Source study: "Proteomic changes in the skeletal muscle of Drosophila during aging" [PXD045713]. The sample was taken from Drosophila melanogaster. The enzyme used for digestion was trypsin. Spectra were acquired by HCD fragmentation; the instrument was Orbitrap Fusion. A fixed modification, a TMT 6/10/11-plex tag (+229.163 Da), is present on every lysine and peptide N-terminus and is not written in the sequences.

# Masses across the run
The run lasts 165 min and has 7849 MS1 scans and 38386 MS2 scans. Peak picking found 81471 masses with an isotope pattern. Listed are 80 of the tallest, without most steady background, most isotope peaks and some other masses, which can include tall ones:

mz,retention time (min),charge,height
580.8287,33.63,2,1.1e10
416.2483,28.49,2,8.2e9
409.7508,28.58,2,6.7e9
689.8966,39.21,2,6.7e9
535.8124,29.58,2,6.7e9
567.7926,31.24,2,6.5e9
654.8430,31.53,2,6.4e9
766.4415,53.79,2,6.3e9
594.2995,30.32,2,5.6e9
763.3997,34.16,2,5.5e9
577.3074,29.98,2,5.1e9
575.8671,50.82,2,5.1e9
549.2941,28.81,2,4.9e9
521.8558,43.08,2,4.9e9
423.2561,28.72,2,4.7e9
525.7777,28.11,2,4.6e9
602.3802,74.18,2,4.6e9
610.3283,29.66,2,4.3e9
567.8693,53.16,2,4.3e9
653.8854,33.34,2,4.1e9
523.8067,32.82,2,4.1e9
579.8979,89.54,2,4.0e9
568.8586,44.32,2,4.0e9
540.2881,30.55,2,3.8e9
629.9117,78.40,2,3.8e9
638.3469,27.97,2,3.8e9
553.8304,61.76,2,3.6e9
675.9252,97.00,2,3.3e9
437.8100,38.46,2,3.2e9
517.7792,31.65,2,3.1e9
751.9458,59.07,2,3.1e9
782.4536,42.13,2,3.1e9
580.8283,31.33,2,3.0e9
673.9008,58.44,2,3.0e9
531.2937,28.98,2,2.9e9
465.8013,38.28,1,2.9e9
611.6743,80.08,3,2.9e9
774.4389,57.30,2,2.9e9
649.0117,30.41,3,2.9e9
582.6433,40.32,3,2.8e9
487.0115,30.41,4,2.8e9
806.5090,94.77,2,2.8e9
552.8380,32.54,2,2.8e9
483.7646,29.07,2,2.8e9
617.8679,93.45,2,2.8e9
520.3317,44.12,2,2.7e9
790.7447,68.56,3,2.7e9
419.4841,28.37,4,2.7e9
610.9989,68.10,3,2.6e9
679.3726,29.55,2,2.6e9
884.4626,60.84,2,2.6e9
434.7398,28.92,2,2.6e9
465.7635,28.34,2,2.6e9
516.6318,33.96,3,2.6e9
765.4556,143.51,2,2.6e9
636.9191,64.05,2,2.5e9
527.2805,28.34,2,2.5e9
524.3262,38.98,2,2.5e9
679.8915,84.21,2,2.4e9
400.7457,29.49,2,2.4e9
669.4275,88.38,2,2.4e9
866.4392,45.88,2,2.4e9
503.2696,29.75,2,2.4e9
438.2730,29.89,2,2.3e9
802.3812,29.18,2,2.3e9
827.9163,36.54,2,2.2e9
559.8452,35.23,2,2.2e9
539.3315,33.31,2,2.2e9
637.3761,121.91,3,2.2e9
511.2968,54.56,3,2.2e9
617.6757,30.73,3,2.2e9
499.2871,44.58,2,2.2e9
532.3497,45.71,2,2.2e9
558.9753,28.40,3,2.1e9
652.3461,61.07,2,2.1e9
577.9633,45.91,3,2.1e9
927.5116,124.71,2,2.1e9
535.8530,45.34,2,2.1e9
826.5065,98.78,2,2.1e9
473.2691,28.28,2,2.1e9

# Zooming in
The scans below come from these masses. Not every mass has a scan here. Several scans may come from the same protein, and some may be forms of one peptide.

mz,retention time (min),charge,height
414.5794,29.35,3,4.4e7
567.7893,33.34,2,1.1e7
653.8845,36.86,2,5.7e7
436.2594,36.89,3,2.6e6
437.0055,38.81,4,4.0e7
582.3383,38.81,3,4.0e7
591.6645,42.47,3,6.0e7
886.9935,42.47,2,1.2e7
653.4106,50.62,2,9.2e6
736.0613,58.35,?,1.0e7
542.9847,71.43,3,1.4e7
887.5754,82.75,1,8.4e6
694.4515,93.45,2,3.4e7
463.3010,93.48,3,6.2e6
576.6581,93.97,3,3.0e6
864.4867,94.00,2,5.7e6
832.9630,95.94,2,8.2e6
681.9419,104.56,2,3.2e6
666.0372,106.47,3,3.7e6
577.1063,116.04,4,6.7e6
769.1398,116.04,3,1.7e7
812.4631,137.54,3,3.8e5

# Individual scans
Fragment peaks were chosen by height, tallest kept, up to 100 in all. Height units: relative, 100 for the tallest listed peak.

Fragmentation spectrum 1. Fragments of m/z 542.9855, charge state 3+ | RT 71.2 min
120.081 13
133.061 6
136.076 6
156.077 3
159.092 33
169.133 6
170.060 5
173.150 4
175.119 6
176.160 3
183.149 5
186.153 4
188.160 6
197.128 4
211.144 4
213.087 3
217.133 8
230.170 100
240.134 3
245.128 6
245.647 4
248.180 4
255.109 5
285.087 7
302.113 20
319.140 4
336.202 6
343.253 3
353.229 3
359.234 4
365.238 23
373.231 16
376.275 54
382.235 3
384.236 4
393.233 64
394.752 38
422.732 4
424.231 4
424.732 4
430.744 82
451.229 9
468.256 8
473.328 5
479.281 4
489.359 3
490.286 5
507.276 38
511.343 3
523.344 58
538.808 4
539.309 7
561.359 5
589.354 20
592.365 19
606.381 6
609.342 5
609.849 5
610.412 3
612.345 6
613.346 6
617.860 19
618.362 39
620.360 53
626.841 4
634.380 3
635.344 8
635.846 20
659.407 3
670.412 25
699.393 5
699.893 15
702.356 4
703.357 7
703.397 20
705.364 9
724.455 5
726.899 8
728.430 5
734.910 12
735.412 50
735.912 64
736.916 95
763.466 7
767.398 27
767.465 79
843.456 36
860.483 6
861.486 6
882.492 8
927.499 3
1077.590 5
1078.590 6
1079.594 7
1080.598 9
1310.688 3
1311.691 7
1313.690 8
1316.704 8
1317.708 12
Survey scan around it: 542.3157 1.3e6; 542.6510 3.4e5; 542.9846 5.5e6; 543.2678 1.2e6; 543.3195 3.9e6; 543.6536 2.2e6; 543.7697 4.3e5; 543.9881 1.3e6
Explained peaks: 376.275 = y1 | 523.344 = y2 | 670.412 = y3 | 767.465 = y4 | 384.236 = y4++ | 882.492 = y5 | 617.860 = y8++ | 393.233 = b1 | 490.286 = b2 | 589.354 = b3 | 373.231 = b4++ | 860.483 = b5 | 430.744 = b5++ | 609.342 = y8-NH3++ | 728.430 = b4-NH3 | 843.456 = b5-NH3 | 365.238 = a1 | 561.359 = a3 | 353.229 = PVR internal | 468.256 = PVRD internal | 120.081 = Imm-F | 136.076 = Imm-Y | 230.170 = whole tag | 609.849 = y8-NH3++ iso1
Proposed peptides: {"YPVRDPFFK": 0.99}
Protein: Presequence protease, mitochondrial (CG3107, Q9V9E3)

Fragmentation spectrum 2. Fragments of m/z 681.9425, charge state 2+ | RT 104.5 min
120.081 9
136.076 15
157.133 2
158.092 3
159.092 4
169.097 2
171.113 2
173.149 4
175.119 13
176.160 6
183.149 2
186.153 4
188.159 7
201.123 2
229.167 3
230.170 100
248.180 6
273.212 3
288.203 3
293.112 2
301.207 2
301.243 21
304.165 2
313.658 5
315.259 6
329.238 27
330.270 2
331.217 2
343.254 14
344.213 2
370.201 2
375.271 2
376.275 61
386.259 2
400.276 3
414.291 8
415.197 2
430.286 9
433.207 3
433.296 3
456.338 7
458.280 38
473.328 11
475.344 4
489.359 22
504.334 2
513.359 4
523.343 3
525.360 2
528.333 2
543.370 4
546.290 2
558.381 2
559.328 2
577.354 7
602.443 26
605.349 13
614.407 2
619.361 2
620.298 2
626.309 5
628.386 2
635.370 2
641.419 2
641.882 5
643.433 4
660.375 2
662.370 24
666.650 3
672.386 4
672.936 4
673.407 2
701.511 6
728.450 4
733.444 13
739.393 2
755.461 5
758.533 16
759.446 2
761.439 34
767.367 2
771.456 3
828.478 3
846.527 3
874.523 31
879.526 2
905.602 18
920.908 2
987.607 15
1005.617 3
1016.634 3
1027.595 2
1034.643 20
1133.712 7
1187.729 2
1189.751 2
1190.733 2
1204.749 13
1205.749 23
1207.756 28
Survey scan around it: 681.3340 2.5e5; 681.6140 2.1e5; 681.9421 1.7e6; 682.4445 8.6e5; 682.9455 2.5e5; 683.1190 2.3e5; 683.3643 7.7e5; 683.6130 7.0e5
Explained peaks: 376.275 = y1 | 489.359 = y2 | 602.443 = y3 | 701.511 = y4 | 758.533 = y5 | 905.602 = y6 | 1034.643 = y7 | 329.238 = b1 | 458.280 = b2 | 605.349 = b3 | 662.370 = b4 | 761.439 = b5 | 874.523 = b6 | 987.607 = b7 | 1016.634 = y7-H2O | 301.243 = a1 | 430.286 = a2 | 577.354 = a3 | 733.444 = a5 | 846.527 = a6 | 672.936 = precursor-H2O++ | 304.165 = FGV internal | 433.207 = EFGV internal | 120.081 = Imm-F | 230.170 = whole tag
Proposed peptides: {"VEFGVLIK": 0.99}
Protein: Valine--tRNA ligase (ValRS, A0A0B4KF06)
Likely also present: LVATNIADPAAAAAWK, charge 3, m/z 681.07; its peaks: 513.359 = b3 | 614.407 = b4 | 728.450 = b5 | 1027.595 = b8

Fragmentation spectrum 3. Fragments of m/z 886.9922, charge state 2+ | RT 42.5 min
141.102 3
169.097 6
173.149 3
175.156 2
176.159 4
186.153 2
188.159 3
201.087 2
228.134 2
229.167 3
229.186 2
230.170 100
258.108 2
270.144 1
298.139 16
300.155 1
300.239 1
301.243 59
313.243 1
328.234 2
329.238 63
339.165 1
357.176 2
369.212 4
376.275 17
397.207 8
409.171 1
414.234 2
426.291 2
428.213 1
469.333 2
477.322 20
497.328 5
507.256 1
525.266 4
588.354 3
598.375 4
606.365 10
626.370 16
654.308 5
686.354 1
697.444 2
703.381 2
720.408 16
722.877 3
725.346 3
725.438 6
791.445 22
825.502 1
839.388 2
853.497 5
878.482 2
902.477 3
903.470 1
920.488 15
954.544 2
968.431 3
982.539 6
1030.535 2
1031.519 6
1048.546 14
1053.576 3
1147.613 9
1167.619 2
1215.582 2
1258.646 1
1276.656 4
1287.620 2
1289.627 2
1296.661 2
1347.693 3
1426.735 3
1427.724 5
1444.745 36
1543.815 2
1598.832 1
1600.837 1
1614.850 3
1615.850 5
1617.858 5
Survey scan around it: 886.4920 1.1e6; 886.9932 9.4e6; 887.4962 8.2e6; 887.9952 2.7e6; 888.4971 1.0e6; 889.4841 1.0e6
Explained peaks: 376.275 = y1 | 477.322 = y2 | 606.365 = y3 | 720.408 = y4 | 791.445 = y5 | 920.488 = y6 | 1048.546 = y7 | 1147.613 = y8 | 1276.656 = y9 | 1347.693 = y10 | 1444.745 = y11 | 722.877 = y11++ | 329.238 = b1 | 426.291 = b2 | 497.328 = b3 | 626.370 = b4 | 725.438 = b5 | 853.497 = b6 | 982.539 = b7 | 1053.576 = b8 | 1167.619 = b9 | 1296.661 = b10 | 588.354 = y3-H2O | 703.381 = y4-NH3 | 902.477 = y6-H2O | 1030.535 = y7-H2O | 1031.519 = y7-NH3 | 1258.646 = y9-H2O | 1426.735 = y11-H2O | 1427.724 = y11-NH3 | 301.243 = a1 | 469.333 = a3 | 598.375 = a4 | 697.444 = a5 | 825.502 = a6 | 954.544 = a7 | 878.482 = precursor-NH3++ | 141.102 = PA-CO internal | 169.097 = PA internal | 201.087 = AE internal | 228.134 = VQ internal | 258.108 = QE internal | 298.139 = PAE internal | 300.155 = AEV internal | 339.165 = EVQ-H2O internal | 357.176 = EVQ internal | 397.207 = PAEV internal | 428.213 = AEVQ internal | 525.266 = PAEVQ internal | 654.308 = PAEVQE internal | 230.170 = whole tag
Proposed peptides: {"VPAEVQEANETK": 0.99}
Protein: Valine--tRNA ligase (ValRS, A0A0B4KF06)

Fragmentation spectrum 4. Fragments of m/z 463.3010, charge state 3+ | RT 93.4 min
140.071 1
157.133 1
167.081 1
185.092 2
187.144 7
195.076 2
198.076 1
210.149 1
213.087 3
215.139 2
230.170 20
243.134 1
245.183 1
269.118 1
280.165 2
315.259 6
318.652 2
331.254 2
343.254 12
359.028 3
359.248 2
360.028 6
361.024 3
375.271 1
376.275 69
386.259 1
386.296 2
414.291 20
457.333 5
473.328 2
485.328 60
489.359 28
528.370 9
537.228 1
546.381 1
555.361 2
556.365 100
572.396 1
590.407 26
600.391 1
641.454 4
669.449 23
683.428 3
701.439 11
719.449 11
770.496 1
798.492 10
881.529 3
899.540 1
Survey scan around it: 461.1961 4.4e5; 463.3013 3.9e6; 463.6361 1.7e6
Explained peaks: 376.275 = y1 | 489.359 = y2 | 245.183 = y2++ | 590.407 = y3 | 719.449 = y4 | 343.254 = b1 | 414.291 = b2 | 485.328 = b3 | 556.365 = b4 | 669.449 = b5 | 798.492 = b6 | 899.540 = b7 | 359.248 = y1-NH3 | 572.396 = y3-H2O | 701.439 = y4-H2O | 881.529 = b7-H2O | 315.259 = a1 | 386.296 = a2 | 457.333 = a3 | 528.370 = a4 | 641.454 = a5 | 770.496 = a6 | 187.144 = TL-CO internal | 215.139 = TL internal | 243.134 = IE internal | 230.170 = whole tag
Proposed peptides: {"IAAAIETLK": 0.99}
Protein: Valine--tRNA ligase (ValRS, A0A0B4KF06)

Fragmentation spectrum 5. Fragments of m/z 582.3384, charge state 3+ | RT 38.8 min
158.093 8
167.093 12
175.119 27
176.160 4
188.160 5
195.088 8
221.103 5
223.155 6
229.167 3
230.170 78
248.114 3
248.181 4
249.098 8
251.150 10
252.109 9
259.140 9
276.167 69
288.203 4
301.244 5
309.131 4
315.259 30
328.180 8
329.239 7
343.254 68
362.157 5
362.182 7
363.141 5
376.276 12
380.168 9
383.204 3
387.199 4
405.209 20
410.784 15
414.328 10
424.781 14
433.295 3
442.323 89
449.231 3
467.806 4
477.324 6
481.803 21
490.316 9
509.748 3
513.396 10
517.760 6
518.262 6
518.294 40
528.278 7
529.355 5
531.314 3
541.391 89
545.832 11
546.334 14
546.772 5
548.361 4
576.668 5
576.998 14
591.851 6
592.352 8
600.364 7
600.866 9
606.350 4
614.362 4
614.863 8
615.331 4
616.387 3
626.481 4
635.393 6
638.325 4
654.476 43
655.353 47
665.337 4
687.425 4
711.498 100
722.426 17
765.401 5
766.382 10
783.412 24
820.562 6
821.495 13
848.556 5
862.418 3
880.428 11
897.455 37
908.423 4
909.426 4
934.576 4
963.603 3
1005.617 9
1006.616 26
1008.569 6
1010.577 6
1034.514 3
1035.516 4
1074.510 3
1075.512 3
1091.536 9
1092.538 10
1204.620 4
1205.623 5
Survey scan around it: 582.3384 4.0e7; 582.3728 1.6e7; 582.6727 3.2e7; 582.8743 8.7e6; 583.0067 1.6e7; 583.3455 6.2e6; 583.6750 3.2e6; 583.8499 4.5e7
Explained peaks: 175.119 = y1 | 276.167 = y2 | 405.209 = y3 | 518.294 = y4 | 655.353 = y5 | 328.180 = y5++ | 783.412 = y6 | 897.455 = y7 | 449.231 = y7++ | 1034.514 = y8 | 517.760 = y8++ | 1091.536 = y9 | 1204.620 = y10 | 343.254 = b1 | 442.323 = b2 | 541.391 = b3 | 654.476 = b4 | 711.498 = b5 | 848.556 = b6 | 424.781 = b6++ | 481.803 = b7++ | 545.832 = b8++ | 614.362 = b9++ | 158.093 = y1-NH3 | 259.140 = y2-NH3 | 387.199 = y3-H2O | 638.325 = y5-NH3 | 765.401 = y6-H2O | 766.382 = y6-NH3 | 383.204 = y6-H2O++ | 880.428 = y7-NH3 | 1074.510 = y9-NH3 | 315.259 = a1 | 414.328 = a2 | 513.396 = a3 | 626.481 = a4 | 820.562 = a6 | 576.668 = precursor-NH3+++ | 167.093 = GH-CO internal | 195.088 = GH internal | 223.155 = HL-CO internal | 251.150 = HL internal | 252.109 = HN internal | 309.131 = GHN internal | 380.168 = HNQ internal | 230.170 = whole tag | 518.262 = y8++ iso1 | 546.334 = b8++ iso1 | 1035.516 = y8 iso1 | 1075.512 = y9-NH3 iso1 | 1092.538 = y9 iso1 | 1205.623 = y10 iso1
Proposed peptides: {"IVVLGHNQHLETR": 0.99}
Protein: Transport and Golgi organization protein 11 (Tango11, Q961C9)

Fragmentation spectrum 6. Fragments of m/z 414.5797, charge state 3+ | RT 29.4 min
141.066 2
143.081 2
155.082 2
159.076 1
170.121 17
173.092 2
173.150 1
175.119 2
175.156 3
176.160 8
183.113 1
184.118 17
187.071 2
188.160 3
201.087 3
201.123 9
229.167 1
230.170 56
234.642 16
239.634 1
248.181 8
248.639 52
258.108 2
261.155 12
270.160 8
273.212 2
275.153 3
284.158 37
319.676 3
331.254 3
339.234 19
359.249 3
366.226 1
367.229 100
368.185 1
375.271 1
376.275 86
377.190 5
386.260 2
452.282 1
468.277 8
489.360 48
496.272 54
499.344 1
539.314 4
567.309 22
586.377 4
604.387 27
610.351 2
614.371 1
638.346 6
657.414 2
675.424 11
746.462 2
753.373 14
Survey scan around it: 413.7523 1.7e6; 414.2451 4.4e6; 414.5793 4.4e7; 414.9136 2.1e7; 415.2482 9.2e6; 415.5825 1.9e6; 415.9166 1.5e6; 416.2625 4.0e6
Explained peaks: 376.275 = y1 | 489.360 = y2 | 675.424 = y4 | 746.462 = y5 | 367.229 = b1 | 184.118 = b1++ | 496.272 = b2 | 248.639 = b2++ | 567.309 = b3 | 284.158 = b3++ | 753.373 = b5 | 377.190 = b5++ | 359.249 = y1-NH3 | 657.414 = y4-H2O | 239.634 = b2-H2O++ | 275.153 = b3-H2O++ | 368.185 = b5-H2O++ | 339.234 = a1 | 468.277 = a2 | 539.314 = a3 | 159.076 = AD-CO internal | 173.092 = EA-CO internal | 187.071 = AD internal | 201.087 = EA internal | 258.108 = ADA internal | 230.170 = whole tag
Proposed peptides: {"HEADAIK": 0.75}

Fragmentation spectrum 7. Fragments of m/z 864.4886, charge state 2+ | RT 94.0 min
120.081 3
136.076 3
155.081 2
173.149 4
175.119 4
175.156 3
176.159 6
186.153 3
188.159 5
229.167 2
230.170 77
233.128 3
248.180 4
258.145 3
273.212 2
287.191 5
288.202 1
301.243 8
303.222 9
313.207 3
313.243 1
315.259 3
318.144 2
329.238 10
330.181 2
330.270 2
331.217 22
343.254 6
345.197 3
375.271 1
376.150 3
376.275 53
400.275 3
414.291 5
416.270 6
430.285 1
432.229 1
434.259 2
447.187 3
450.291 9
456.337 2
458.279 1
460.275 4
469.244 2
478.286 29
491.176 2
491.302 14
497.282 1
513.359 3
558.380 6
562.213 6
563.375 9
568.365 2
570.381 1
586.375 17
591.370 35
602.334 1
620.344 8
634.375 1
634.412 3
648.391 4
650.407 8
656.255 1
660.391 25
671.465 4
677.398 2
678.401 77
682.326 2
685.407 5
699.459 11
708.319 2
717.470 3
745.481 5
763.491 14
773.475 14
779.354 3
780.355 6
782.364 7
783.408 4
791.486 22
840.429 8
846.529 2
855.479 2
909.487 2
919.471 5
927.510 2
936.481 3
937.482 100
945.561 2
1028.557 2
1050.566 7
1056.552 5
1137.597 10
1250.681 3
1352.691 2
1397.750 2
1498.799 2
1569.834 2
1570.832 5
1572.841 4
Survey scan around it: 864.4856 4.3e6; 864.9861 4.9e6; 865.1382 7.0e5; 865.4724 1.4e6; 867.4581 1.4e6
Explained peaks: 376.275 = y1 | 491.302 = y2 | 620.344 = y3 | 783.408 = y4 | 840.429 = y5 | 937.482 = y6 | 469.244 = y6++ | 1050.566 = y7 | 1137.597 = y8 | 1250.681 = y9 | 1397.750 = y10 | 331.217 = b1 | 478.286 = b2 | 591.370 = b3 | 678.401 = b4 | 791.486 = b5 | 945.561 = b7 | 1352.691 = b10 | 602.334 = y3-H2O | 919.471 = y6-H2O | 460.275 = b2-H2O | 660.391 = b4-H2O | 773.475 = b5-H2O | 303.222 = a1 | 450.291 = a2 | 563.375 = a3 | 650.407 = a4 | 763.491 = a5 | 855.479 = precursor-H2O++ | 155.081 = PG internal | 318.144 = PGY internal | 447.187 = PGYE internal | 562.213 = PGYED internal | 120.081 = Imm-F | 136.076 = Imm-Y | 230.170 = whole tag
Proposed peptides: {"TFLSIPGYEDK": 0.99}
Protein: Valine--tRNA ligase (ValRS, A0A0B4KF06)

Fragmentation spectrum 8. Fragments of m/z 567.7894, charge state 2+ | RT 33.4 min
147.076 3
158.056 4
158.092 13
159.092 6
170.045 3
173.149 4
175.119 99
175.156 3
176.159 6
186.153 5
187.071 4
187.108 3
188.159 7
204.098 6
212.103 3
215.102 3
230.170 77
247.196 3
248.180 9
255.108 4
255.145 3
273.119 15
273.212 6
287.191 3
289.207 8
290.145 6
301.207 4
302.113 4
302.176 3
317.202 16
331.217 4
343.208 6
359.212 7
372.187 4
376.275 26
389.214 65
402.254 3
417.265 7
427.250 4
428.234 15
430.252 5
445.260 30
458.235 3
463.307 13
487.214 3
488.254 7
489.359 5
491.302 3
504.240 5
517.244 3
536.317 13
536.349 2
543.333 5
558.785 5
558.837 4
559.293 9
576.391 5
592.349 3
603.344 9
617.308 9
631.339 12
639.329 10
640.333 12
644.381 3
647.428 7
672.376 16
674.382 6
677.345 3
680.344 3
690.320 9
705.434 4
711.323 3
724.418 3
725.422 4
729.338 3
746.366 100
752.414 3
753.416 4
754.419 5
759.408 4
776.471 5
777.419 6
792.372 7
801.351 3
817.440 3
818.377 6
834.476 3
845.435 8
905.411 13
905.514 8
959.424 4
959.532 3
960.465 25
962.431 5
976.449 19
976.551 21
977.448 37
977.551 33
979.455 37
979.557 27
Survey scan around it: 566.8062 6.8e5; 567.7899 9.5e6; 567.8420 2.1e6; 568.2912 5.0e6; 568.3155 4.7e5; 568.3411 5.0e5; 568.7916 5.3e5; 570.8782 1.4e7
Explained peaks: 175.119 = y1 | 290.145 = y2 | 389.214 = y3 | 504.240 = y4 | 690.320 = y5 | 818.377 = y6 | 317.202 = b1 | 445.260 = b2 | 631.339 = b3 | 746.366 = b4 | 845.435 = b5 | 960.465 = b6 | 158.092 = y1-NH3 | 273.119 = y2-NH3 | 372.187 = y3-NH3 | 487.214 = y4-NH3 | 801.351 = y6-NH3 | 427.250 = b2-H2O | 428.234 = b2-NH3 | 729.338 = b4-NH3 | 289.207 = a1 | 417.265 = a2 | 603.344 = a3 | 817.440 = a5 | 558.785 = precursor-H2O++ | 187.108 = DV-CO internal | 215.102 = DV internal | 302.113 = WD internal | 159.092 = Imm-W | 230.170 = whole tag
Proposed peptides: {"SQWDVDR": 0.99}
Protein: Connector of kinase to AP-1, isoform E (Cka, D3DML3)

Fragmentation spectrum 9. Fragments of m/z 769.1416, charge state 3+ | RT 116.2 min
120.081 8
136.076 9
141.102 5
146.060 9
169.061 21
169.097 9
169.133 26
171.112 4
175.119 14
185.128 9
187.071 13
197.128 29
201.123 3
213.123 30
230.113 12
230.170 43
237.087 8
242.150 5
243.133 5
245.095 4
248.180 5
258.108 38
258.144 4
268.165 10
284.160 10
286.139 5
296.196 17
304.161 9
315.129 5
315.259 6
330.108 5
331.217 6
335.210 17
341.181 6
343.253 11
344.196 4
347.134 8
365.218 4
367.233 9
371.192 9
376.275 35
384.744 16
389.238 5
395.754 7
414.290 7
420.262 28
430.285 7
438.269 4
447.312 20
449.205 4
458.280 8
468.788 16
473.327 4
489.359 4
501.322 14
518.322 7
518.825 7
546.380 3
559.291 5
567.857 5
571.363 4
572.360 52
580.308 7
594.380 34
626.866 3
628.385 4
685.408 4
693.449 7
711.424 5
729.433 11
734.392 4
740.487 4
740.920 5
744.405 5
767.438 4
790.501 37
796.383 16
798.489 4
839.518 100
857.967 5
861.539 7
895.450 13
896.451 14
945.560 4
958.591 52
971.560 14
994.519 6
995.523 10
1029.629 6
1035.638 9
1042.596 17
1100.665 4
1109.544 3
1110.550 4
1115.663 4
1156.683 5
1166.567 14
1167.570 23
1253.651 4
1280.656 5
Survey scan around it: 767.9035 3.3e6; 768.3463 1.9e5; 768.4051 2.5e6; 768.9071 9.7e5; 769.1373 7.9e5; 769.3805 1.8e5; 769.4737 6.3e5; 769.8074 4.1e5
Explained peaks: 376.275 = y1 | 447.312 = y2 | 594.380 = y3 | 693.449 = y4 | 790.501 = y5 | 395.754 = y5++ | 861.539 = y6 | 958.591 = y7 | 1029.629 = y8 | 1100.665 = y9 | 331.217 = b1 | 430.285 = b2 | 501.322 = b3 | 572.360 = b4 | 839.518 = b7 | 1035.638 = b9 | 473.327 = a3 | 242.150 = VAA internal | 268.165 = APV internal | 296.196 = PVV internal | 344.196 = PVF internal | 365.218 = PVAP internal | 367.233 = VAPV internal | 438.269 = PVVAA internal | 120.081 = Imm-F | 230.170 = whole tag
Proposed peptides: {"TVAAPVAPVVAAAPAPVFAK": 0.99}
Protein: Cuticular protein 64Ad (Cpr64Ad, Q9VZF9)

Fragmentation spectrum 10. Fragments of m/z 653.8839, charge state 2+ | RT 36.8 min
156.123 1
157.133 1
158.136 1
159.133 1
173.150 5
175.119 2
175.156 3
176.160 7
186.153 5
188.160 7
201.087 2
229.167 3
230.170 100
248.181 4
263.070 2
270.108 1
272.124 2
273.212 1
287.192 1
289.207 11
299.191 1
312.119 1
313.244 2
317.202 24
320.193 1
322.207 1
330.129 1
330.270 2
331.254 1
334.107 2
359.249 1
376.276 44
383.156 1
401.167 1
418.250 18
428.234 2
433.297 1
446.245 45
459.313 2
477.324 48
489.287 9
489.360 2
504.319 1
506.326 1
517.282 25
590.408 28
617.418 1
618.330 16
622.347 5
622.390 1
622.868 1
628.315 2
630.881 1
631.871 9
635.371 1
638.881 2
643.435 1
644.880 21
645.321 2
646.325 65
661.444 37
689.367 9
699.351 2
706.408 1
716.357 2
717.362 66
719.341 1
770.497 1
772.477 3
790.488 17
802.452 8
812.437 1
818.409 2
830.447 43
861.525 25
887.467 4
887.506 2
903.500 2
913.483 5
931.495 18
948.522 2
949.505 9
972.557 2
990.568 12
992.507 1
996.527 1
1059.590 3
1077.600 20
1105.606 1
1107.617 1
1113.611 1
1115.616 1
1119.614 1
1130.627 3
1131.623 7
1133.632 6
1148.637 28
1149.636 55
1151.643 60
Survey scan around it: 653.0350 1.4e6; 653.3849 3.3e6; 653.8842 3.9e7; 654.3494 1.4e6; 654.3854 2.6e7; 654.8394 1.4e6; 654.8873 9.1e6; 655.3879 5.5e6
Explained peaks: 376.276 = y1 | 477.324 = y2 | 590.408 = y3 | 661.444 = y4 | 790.488 = y5 | 861.525 = y6 | 990.568 = y7 | 317.202 = b1 | 446.245 = b2 | 517.282 = b3 | 646.325 = b4 | 717.362 = b5 | 830.447 = b6 | 931.495 = b7 | 359.249 = y1-NH3 | 459.313 = y2-H2O | 643.435 = y4-H2O | 772.477 = y5-H2O | 972.557 = y7-H2O | 428.234 = b2-H2O | 628.315 = b4-H2O | 699.351 = b5-H2O | 812.437 = b6-H2O | 913.483 = b7-H2O | 289.207 = a1 | 418.250 = a2 | 489.287 = a3 | 618.330 = a4 | 689.367 = a5 | 802.452 = a6 | 903.500 = a7 | 644.880 = precursor-H2O++ | 201.087 = EA internal | 272.124 = AEA internal | 312.119 = EAE-H2O internal | 330.129 = EAE internal | 401.167 = EAEA internal | 230.170 = whole tag
Proposed peptides: {"SEAEALTK": 0.99}
Protein: Valine--tRNA ligase (ValRS, A0A0B4KF06)

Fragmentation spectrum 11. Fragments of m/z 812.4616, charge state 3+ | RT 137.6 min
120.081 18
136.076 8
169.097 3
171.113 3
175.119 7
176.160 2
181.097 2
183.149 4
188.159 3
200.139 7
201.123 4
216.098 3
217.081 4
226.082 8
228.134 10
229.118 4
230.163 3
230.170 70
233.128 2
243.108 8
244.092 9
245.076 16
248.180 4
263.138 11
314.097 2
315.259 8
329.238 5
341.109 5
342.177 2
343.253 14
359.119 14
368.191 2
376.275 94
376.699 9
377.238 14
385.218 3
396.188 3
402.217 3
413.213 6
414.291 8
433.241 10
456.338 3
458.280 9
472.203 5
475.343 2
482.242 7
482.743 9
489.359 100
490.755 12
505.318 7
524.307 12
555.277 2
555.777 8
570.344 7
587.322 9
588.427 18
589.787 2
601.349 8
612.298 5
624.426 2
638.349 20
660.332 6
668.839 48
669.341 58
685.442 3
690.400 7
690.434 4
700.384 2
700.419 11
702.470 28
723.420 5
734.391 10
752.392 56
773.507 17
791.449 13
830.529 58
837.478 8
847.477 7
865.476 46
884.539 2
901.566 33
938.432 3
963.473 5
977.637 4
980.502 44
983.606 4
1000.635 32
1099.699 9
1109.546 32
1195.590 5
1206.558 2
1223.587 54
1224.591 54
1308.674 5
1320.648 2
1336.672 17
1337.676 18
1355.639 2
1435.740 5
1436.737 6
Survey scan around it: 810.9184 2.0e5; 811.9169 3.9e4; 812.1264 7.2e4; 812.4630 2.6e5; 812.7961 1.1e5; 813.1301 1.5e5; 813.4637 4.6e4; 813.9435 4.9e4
Explained peaks: 376.275 = y1 | 489.359 = y2 | 588.427 = y3 | 702.470 = y4 | 773.507 = y5 | 830.529 = y6 | 901.566 = y7 | 1000.635 = y8 | 1099.699 = y9 | 377.238 = b1 | 524.307 = b2 | 638.349 = b3 | 752.392 = b4 | 865.476 = b5 | 980.502 = b6 | 1109.546 = b7 | 1223.587 = b8 | 1336.672 = b9 | 1435.740 = b10 | 685.442 = y4-NH3 | 884.539 = y7-NH3 | 983.606 = y8-NH3 | 963.473 = b6-NH3 | 1206.558 = b8-NH3 | 837.478 = a5 | 1195.590 = a8 | 1308.674 = a9 | 171.113 = VA internal | 200.139 = NL-CO internal | 201.123 = LD-CO internal | 216.098 = EN-CO internal | 217.081 = DE-CO internal | 226.082 = EN-H2O internal | 228.134 = NL internal | 229.118 = LD internal | 243.108 = GAN internal | 244.092 = EN internal | 245.076 = DE internal | 341.109 = DEN-H2O internal | 342.177 = NNL internal | 359.119 = DEN internal | 472.203 = NLDE internal | 120.081 = Imm-F | 230.170 = whole tag | 1224.591 = b8 iso1 | 1337.676 = b9 iso1 | 1436.737 = b10 iso1
Proposed peptides: {"FFNNLDENLVVAGANVLK": 0.99}
Protein: Cleavage and polyadenylation specificity factor subunit 1 (Cpsf160, Q9V726)

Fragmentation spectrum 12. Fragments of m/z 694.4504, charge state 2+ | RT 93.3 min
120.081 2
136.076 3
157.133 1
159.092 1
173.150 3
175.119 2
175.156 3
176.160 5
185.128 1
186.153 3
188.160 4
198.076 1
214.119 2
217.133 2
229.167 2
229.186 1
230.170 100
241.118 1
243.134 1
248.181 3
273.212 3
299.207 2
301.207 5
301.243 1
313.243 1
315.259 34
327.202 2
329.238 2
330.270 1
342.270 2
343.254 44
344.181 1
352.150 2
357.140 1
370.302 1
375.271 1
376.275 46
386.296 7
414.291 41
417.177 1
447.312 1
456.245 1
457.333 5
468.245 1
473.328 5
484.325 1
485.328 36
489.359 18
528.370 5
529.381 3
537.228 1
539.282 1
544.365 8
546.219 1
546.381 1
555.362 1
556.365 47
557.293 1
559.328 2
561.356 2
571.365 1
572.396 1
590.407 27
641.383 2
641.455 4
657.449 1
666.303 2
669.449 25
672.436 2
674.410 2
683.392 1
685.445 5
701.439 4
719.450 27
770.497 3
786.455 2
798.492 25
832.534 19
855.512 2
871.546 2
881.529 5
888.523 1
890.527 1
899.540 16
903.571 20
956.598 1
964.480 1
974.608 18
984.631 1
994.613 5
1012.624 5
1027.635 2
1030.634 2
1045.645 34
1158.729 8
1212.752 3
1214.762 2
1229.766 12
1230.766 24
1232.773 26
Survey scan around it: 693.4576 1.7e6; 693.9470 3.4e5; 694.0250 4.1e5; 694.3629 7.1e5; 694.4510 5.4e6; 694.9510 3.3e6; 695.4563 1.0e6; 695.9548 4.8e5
Same neutral mass as scan 4, at another charge and at about the same time. Shared peaks include scan 4's b4, b5, b6, b7, y1, y2, y3 and y4.
Explained peaks: 376.275 = y1 | 489.359 = y2 | 590.407 = y3 | 719.450 = y4 | 832.534 = y5 | 903.571 = y6 | 974.608 = y7 | 1045.645 = y8 | 343.254 = b1 | 414.291 = b2 | 485.328 = b3 | 556.365 = b4 | 669.449 = b5 | 798.492 = b6 | 899.540 = b7 | 1012.624 = b8 | 572.396 = y3-H2O | 701.439 = y4-H2O | 956.598 = y7-H2O | 1027.635 = y8-H2O | 881.529 = b7-H2O | 994.613 = b8-H2O | 315.259 = a1 | 386.296 = a2 | 457.333 = a3 | 528.370 = a4 | 641.455 = a5 | 770.497 = a6 | 871.546 = a7 | 984.631 = a8 | 685.445 = precursor-H2O++ | 157.133 = AI-CO internal | 185.128 = AI internal | 214.119 = AAA internal | 243.134 = IE internal | 327.202 = AAAI internal | 344.181 = IET internal | 230.170 = whole tag
Proposed peptides: {"IAAAIETLK": 0.99}
Protein: Valine--tRNA ligase (ValRS, A0A0B4KF06)

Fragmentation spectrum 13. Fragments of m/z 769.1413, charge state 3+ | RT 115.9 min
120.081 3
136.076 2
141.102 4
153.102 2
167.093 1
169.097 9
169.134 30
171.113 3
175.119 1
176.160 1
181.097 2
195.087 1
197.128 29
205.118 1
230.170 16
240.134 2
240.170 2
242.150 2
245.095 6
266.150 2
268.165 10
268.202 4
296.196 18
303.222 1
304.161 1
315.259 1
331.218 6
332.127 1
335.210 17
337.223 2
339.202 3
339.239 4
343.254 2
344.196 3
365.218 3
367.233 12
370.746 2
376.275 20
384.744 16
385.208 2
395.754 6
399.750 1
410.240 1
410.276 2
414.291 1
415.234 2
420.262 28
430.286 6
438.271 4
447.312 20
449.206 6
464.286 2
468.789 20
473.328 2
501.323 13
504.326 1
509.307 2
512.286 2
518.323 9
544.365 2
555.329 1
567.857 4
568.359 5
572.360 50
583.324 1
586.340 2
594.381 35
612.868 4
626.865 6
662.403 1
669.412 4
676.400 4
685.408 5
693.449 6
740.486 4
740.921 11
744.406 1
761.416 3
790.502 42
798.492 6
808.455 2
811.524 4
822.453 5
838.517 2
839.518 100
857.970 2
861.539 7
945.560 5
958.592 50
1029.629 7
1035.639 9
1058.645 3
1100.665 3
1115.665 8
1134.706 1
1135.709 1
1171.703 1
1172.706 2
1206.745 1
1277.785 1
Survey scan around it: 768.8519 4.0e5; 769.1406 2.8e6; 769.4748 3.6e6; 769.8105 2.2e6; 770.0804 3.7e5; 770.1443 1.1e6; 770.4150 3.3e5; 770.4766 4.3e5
Same precursor as scan 9 and at about the same time. Shared peaks include scan 9's y3, y4, y5, y5++, y6, y7, y8 and y9.
Explained peaks: 376.275 = y1 | 447.312 = y2 | 594.381 = y3 | 693.449 = y4 | 790.502 = y5 | 395.754 = y5++ | 861.539 = y6 | 958.592 = y7 | 1029.629 = y8 | 1100.665 = y9 | 1171.703 = y10 | 331.218 = b1 | 430.286 = b2 | 501.323 = b3 | 572.360 = b4 | 669.412 = b5 | 839.518 = b7 | 1035.639 = b9 | 1134.706 = b10 | 303.222 = a1 | 473.328 = a3 | 544.365 = a4 | 811.524 = a7 | 141.102 = AP-CO internal | 169.097 = AP internal | 169.134 = PV-CO internal | 171.113 = VA internal | 197.128 = PV internal | 240.134 = AAP internal | 242.150 = VAA internal | 266.150 = PAP internal | 268.165 = APV internal | 296.196 = PVV internal | 339.202 = VAAP internal | 344.196 = PVF internal | 365.218 = PVAP internal | 367.233 = VAPV internal | 415.234 = APVF internal | 438.271 = PVVAA internal | 464.286 = PVAPV internal | 509.307 = PVVAAA internal | 512.286 = PAPVF internal | 583.324 = PAPVFA internal | 120.081 = Imm-F | 230.170 = whole tag | 1135.709 = b10 iso1 | 1172.706 = y10 iso1
Proposed peptides: {"TVAAPVAPVVAAAPAPVFAK": 0.99}
Protein: Cuticular protein 64Ad (Cpr64Ad, Q9VZF9)

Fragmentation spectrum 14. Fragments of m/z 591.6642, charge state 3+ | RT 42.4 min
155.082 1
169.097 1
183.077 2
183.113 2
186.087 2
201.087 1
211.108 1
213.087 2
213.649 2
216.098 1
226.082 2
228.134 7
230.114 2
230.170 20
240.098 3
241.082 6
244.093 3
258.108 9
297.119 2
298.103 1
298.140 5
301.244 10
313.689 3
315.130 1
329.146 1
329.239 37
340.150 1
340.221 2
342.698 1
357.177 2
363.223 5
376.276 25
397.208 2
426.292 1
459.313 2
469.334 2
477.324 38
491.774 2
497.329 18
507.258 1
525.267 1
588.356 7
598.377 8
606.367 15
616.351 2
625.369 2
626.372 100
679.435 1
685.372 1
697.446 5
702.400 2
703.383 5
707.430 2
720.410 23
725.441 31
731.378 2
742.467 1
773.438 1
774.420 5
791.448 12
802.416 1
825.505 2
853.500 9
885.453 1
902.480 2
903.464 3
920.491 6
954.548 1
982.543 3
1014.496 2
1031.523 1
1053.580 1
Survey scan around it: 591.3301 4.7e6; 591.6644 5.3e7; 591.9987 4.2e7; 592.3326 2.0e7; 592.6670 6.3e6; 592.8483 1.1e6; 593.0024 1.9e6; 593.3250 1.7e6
The same neutral mass as scan 3, at another charge and at about the same time. The peaks in common include that scan's b7, b8, y1, y2, y3, y4, y5 and y6.
Explained peaks: 376.276 = y1 | 477.324 = y2 | 606.367 = y3 | 720.410 = y4 | 791.448 = y5 | 920.491 = y6 | 329.239 = b1 | 426.292 = b2 | 497.329 = b3 | 626.372 = b4 | 725.441 = b5 | 853.500 = b6 | 982.543 = b7 | 1053.580 = b8 | 459.313 = y2-H2O | 588.356 = y3-H2O | 702.400 = y4-H2O | 703.383 = y4-NH3 | 773.438 = y5-H2O | 774.420 = y5-NH3 | 902.480 = y6-H2O | 903.464 = y6-NH3 | 1031.523 = y7-NH3 | 707.430 = b5-H2O | 301.244 = a1 | 469.334 = a3 | 598.377 = a4 | 697.446 = a5 | 825.505 = a6 | 954.548 = a7 | 169.097 = PA internal | 183.077 = AE-H2O internal | 186.087 = AN internal | 201.087 = AE internal | 216.098 = NE-CO internal | 226.082 = NE-H2O internal | 228.134 = VQ internal | 230.114 = QE-CO internal | 240.098 = QE-H2O internal | 244.093 = NE internal | 258.108 = QE internal | 297.119 = EAN-H2O internal | 298.140 = PAE internal | 315.130 = EAN internal | 329.146 = QEA internal | 357.177 = EVQ internal | 397.208 = PAEV internal | 525.267 = PAEVQ internal | 230.170 = whole tag
Proposed peptides: {"VPAEVQEANETK": 0.99}
Protein: Valine--tRNA ligase (ValRS, A0A0B4KF06)

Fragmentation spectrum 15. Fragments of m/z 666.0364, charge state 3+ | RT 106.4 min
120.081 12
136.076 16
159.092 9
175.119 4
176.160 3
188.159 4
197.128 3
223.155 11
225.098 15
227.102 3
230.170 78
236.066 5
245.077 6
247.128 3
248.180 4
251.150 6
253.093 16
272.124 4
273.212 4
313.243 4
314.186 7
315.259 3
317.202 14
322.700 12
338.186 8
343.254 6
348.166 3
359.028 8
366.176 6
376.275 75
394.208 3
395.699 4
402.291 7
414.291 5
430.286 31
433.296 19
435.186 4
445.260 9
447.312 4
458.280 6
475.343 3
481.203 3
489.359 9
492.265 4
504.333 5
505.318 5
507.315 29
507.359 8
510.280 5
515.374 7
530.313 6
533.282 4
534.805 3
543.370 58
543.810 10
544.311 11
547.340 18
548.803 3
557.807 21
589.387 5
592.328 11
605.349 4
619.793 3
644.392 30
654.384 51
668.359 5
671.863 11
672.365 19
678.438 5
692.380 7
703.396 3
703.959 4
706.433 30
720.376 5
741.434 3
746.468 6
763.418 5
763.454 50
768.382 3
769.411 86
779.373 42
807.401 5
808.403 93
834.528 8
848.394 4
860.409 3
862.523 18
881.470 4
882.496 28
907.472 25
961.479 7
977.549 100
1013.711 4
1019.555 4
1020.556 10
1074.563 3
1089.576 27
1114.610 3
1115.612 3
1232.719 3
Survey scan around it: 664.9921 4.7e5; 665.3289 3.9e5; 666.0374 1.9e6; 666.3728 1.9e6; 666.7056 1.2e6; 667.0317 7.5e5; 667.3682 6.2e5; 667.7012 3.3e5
Explained peaks: 376.275 = y1 | 507.315 = y2 | 654.384 = y3 | 769.411 = y4 | 882.496 = y5 | 1019.555 = y6 | 510.280 = y6++ | 317.202 = b1 | 430.286 = b2 | 543.370 = b3 | 706.433 = b4 | 763.454 = b5 | 862.523 = b6 | 977.549 = b7 | 1114.610 = b8 | 557.807 = b8++ | 671.863 = b10++ | 548.803 = b8-H2O++ | 605.349 = b9-H2O++ | 402.291 = a2 | 515.374 = a3 | 678.438 = a4 | 834.528 = a6 | 223.155 = HI-CO internal | 225.098 = DH-CO internal | 251.150 = HI internal | 253.093 = DH internal | 272.124 = GVD internal | 366.176 = DHI internal | 435.186 = YGVD internal | 481.203 = DHID internal | 120.081 = Imm-F | 136.076 = Imm-Y | 230.170 = whole tag | 672.365 = b10++ iso1 | 1115.612 = b8 iso1
Proposed peptides: {"SLLYGVDHIDFMK": 0.99}
Protein: Presequence protease, mitochondrial (CG3107, Q9V9E3)

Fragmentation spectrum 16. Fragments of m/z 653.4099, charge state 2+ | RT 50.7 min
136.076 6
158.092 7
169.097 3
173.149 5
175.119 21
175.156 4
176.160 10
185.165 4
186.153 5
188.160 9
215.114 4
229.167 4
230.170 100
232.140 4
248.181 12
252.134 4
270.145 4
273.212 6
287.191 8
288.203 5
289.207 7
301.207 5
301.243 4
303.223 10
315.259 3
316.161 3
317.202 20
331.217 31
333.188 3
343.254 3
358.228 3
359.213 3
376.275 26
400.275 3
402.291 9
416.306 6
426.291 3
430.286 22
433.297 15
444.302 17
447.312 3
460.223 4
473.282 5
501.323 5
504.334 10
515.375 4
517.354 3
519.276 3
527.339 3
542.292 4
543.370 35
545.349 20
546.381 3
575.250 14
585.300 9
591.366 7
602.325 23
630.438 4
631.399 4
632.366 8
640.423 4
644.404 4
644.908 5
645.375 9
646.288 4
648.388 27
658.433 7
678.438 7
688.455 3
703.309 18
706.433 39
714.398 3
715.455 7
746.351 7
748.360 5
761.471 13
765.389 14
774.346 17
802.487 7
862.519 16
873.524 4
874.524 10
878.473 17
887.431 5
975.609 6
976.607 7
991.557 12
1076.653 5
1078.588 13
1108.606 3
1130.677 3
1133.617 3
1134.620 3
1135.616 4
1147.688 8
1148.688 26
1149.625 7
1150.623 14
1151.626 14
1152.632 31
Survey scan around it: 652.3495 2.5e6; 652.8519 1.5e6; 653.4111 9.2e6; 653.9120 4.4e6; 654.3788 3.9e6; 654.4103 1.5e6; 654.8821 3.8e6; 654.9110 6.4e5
Explained peaks: 376.275 = y1 | 433.297 = y2 | 504.334 = y3 | 591.366 = y4 | 648.388 = y5 | 761.471 = y6 | 862.519 = y7 | 975.609 = y8 | 331.217 = b1 | 444.302 = b2 | 545.349 = b3 | 658.433 = b4 | 715.455 = b5 | 802.487 = b6 | 873.524 = b7 | 426.291 = b2-H2O | 527.339 = b3-H2O | 640.423 = b4-H2O | 303.223 = a1 | 416.306 = a2 | 517.354 = a3 | 630.438 = a4 | 644.404 = precursor-H2O++ | 230.170 = whole tag | 644.908 = precursor-H2O++ iso1 | 976.607 = y8 iso1
Proposed peptides: {"TITLGSAGK": 0.99}
Protein: FI04487p (Kyat, Q8SXC2)

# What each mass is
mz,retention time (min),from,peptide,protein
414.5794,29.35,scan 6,HEADAIK (uncertain),-
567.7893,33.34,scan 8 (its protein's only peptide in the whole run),SQWDVDR,Cka (rests on one peptide)
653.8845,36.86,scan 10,SEAEALTK,ValRS
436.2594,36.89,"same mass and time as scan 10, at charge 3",SEAEALTK,ValRS
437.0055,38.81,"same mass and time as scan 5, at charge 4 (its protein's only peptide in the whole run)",IVVLGHNQHLETR,Tango11 (rests on one peptide)
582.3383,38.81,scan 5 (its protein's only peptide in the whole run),IVVLGHNQHLETR,Tango11 (rests on one peptide)
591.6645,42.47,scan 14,VPAEVQEANETK,ValRS
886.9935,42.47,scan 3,VPAEVQEANETK,ValRS
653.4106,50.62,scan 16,TITLGSAGK,Kyat
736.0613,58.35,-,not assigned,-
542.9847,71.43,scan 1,YPVRDPFFK,CG3107
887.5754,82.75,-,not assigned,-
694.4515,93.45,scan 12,IAAAIETLK,ValRS
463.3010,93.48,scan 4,IAAAIETLK,ValRS
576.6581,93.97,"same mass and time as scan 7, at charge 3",TFLSIPGYEDK,ValRS
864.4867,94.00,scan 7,TFLSIPGYEDK,ValRS
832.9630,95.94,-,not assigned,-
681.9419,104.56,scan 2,VEFGVLIK,ValRS
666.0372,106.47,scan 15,SLLYGVDHIDFMK,CG3107
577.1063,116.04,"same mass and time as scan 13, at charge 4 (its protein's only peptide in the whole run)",TVAAPVAPVVAAAPAPVFAK,Cpr64Ad (rests on one peptide)
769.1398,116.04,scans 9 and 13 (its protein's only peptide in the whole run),TVAAPVAPVVAAAPAPVFAK,Cpr64Ad (rests on one peptide)
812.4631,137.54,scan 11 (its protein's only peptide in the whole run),FFNNLDENLVVAGANVLK,Cpsf160 (rests on one peptide)

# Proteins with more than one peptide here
- Scans 1 and 15: 2 peptides of Presequence protease, mitochondrial (CG3107, Q9V9E3). These scans cover residues 141-149 and 762-774 of its 1034 residues.
- Scans 2, 3, 4, 7, 10, 12 and 14: 5 peptides of Valine--tRNA ligase (ValRS, A0A0B4KF06). These scans cover residues 293-311, 557-564, 1023-1034 and 1045-1053 of its 1055 residues.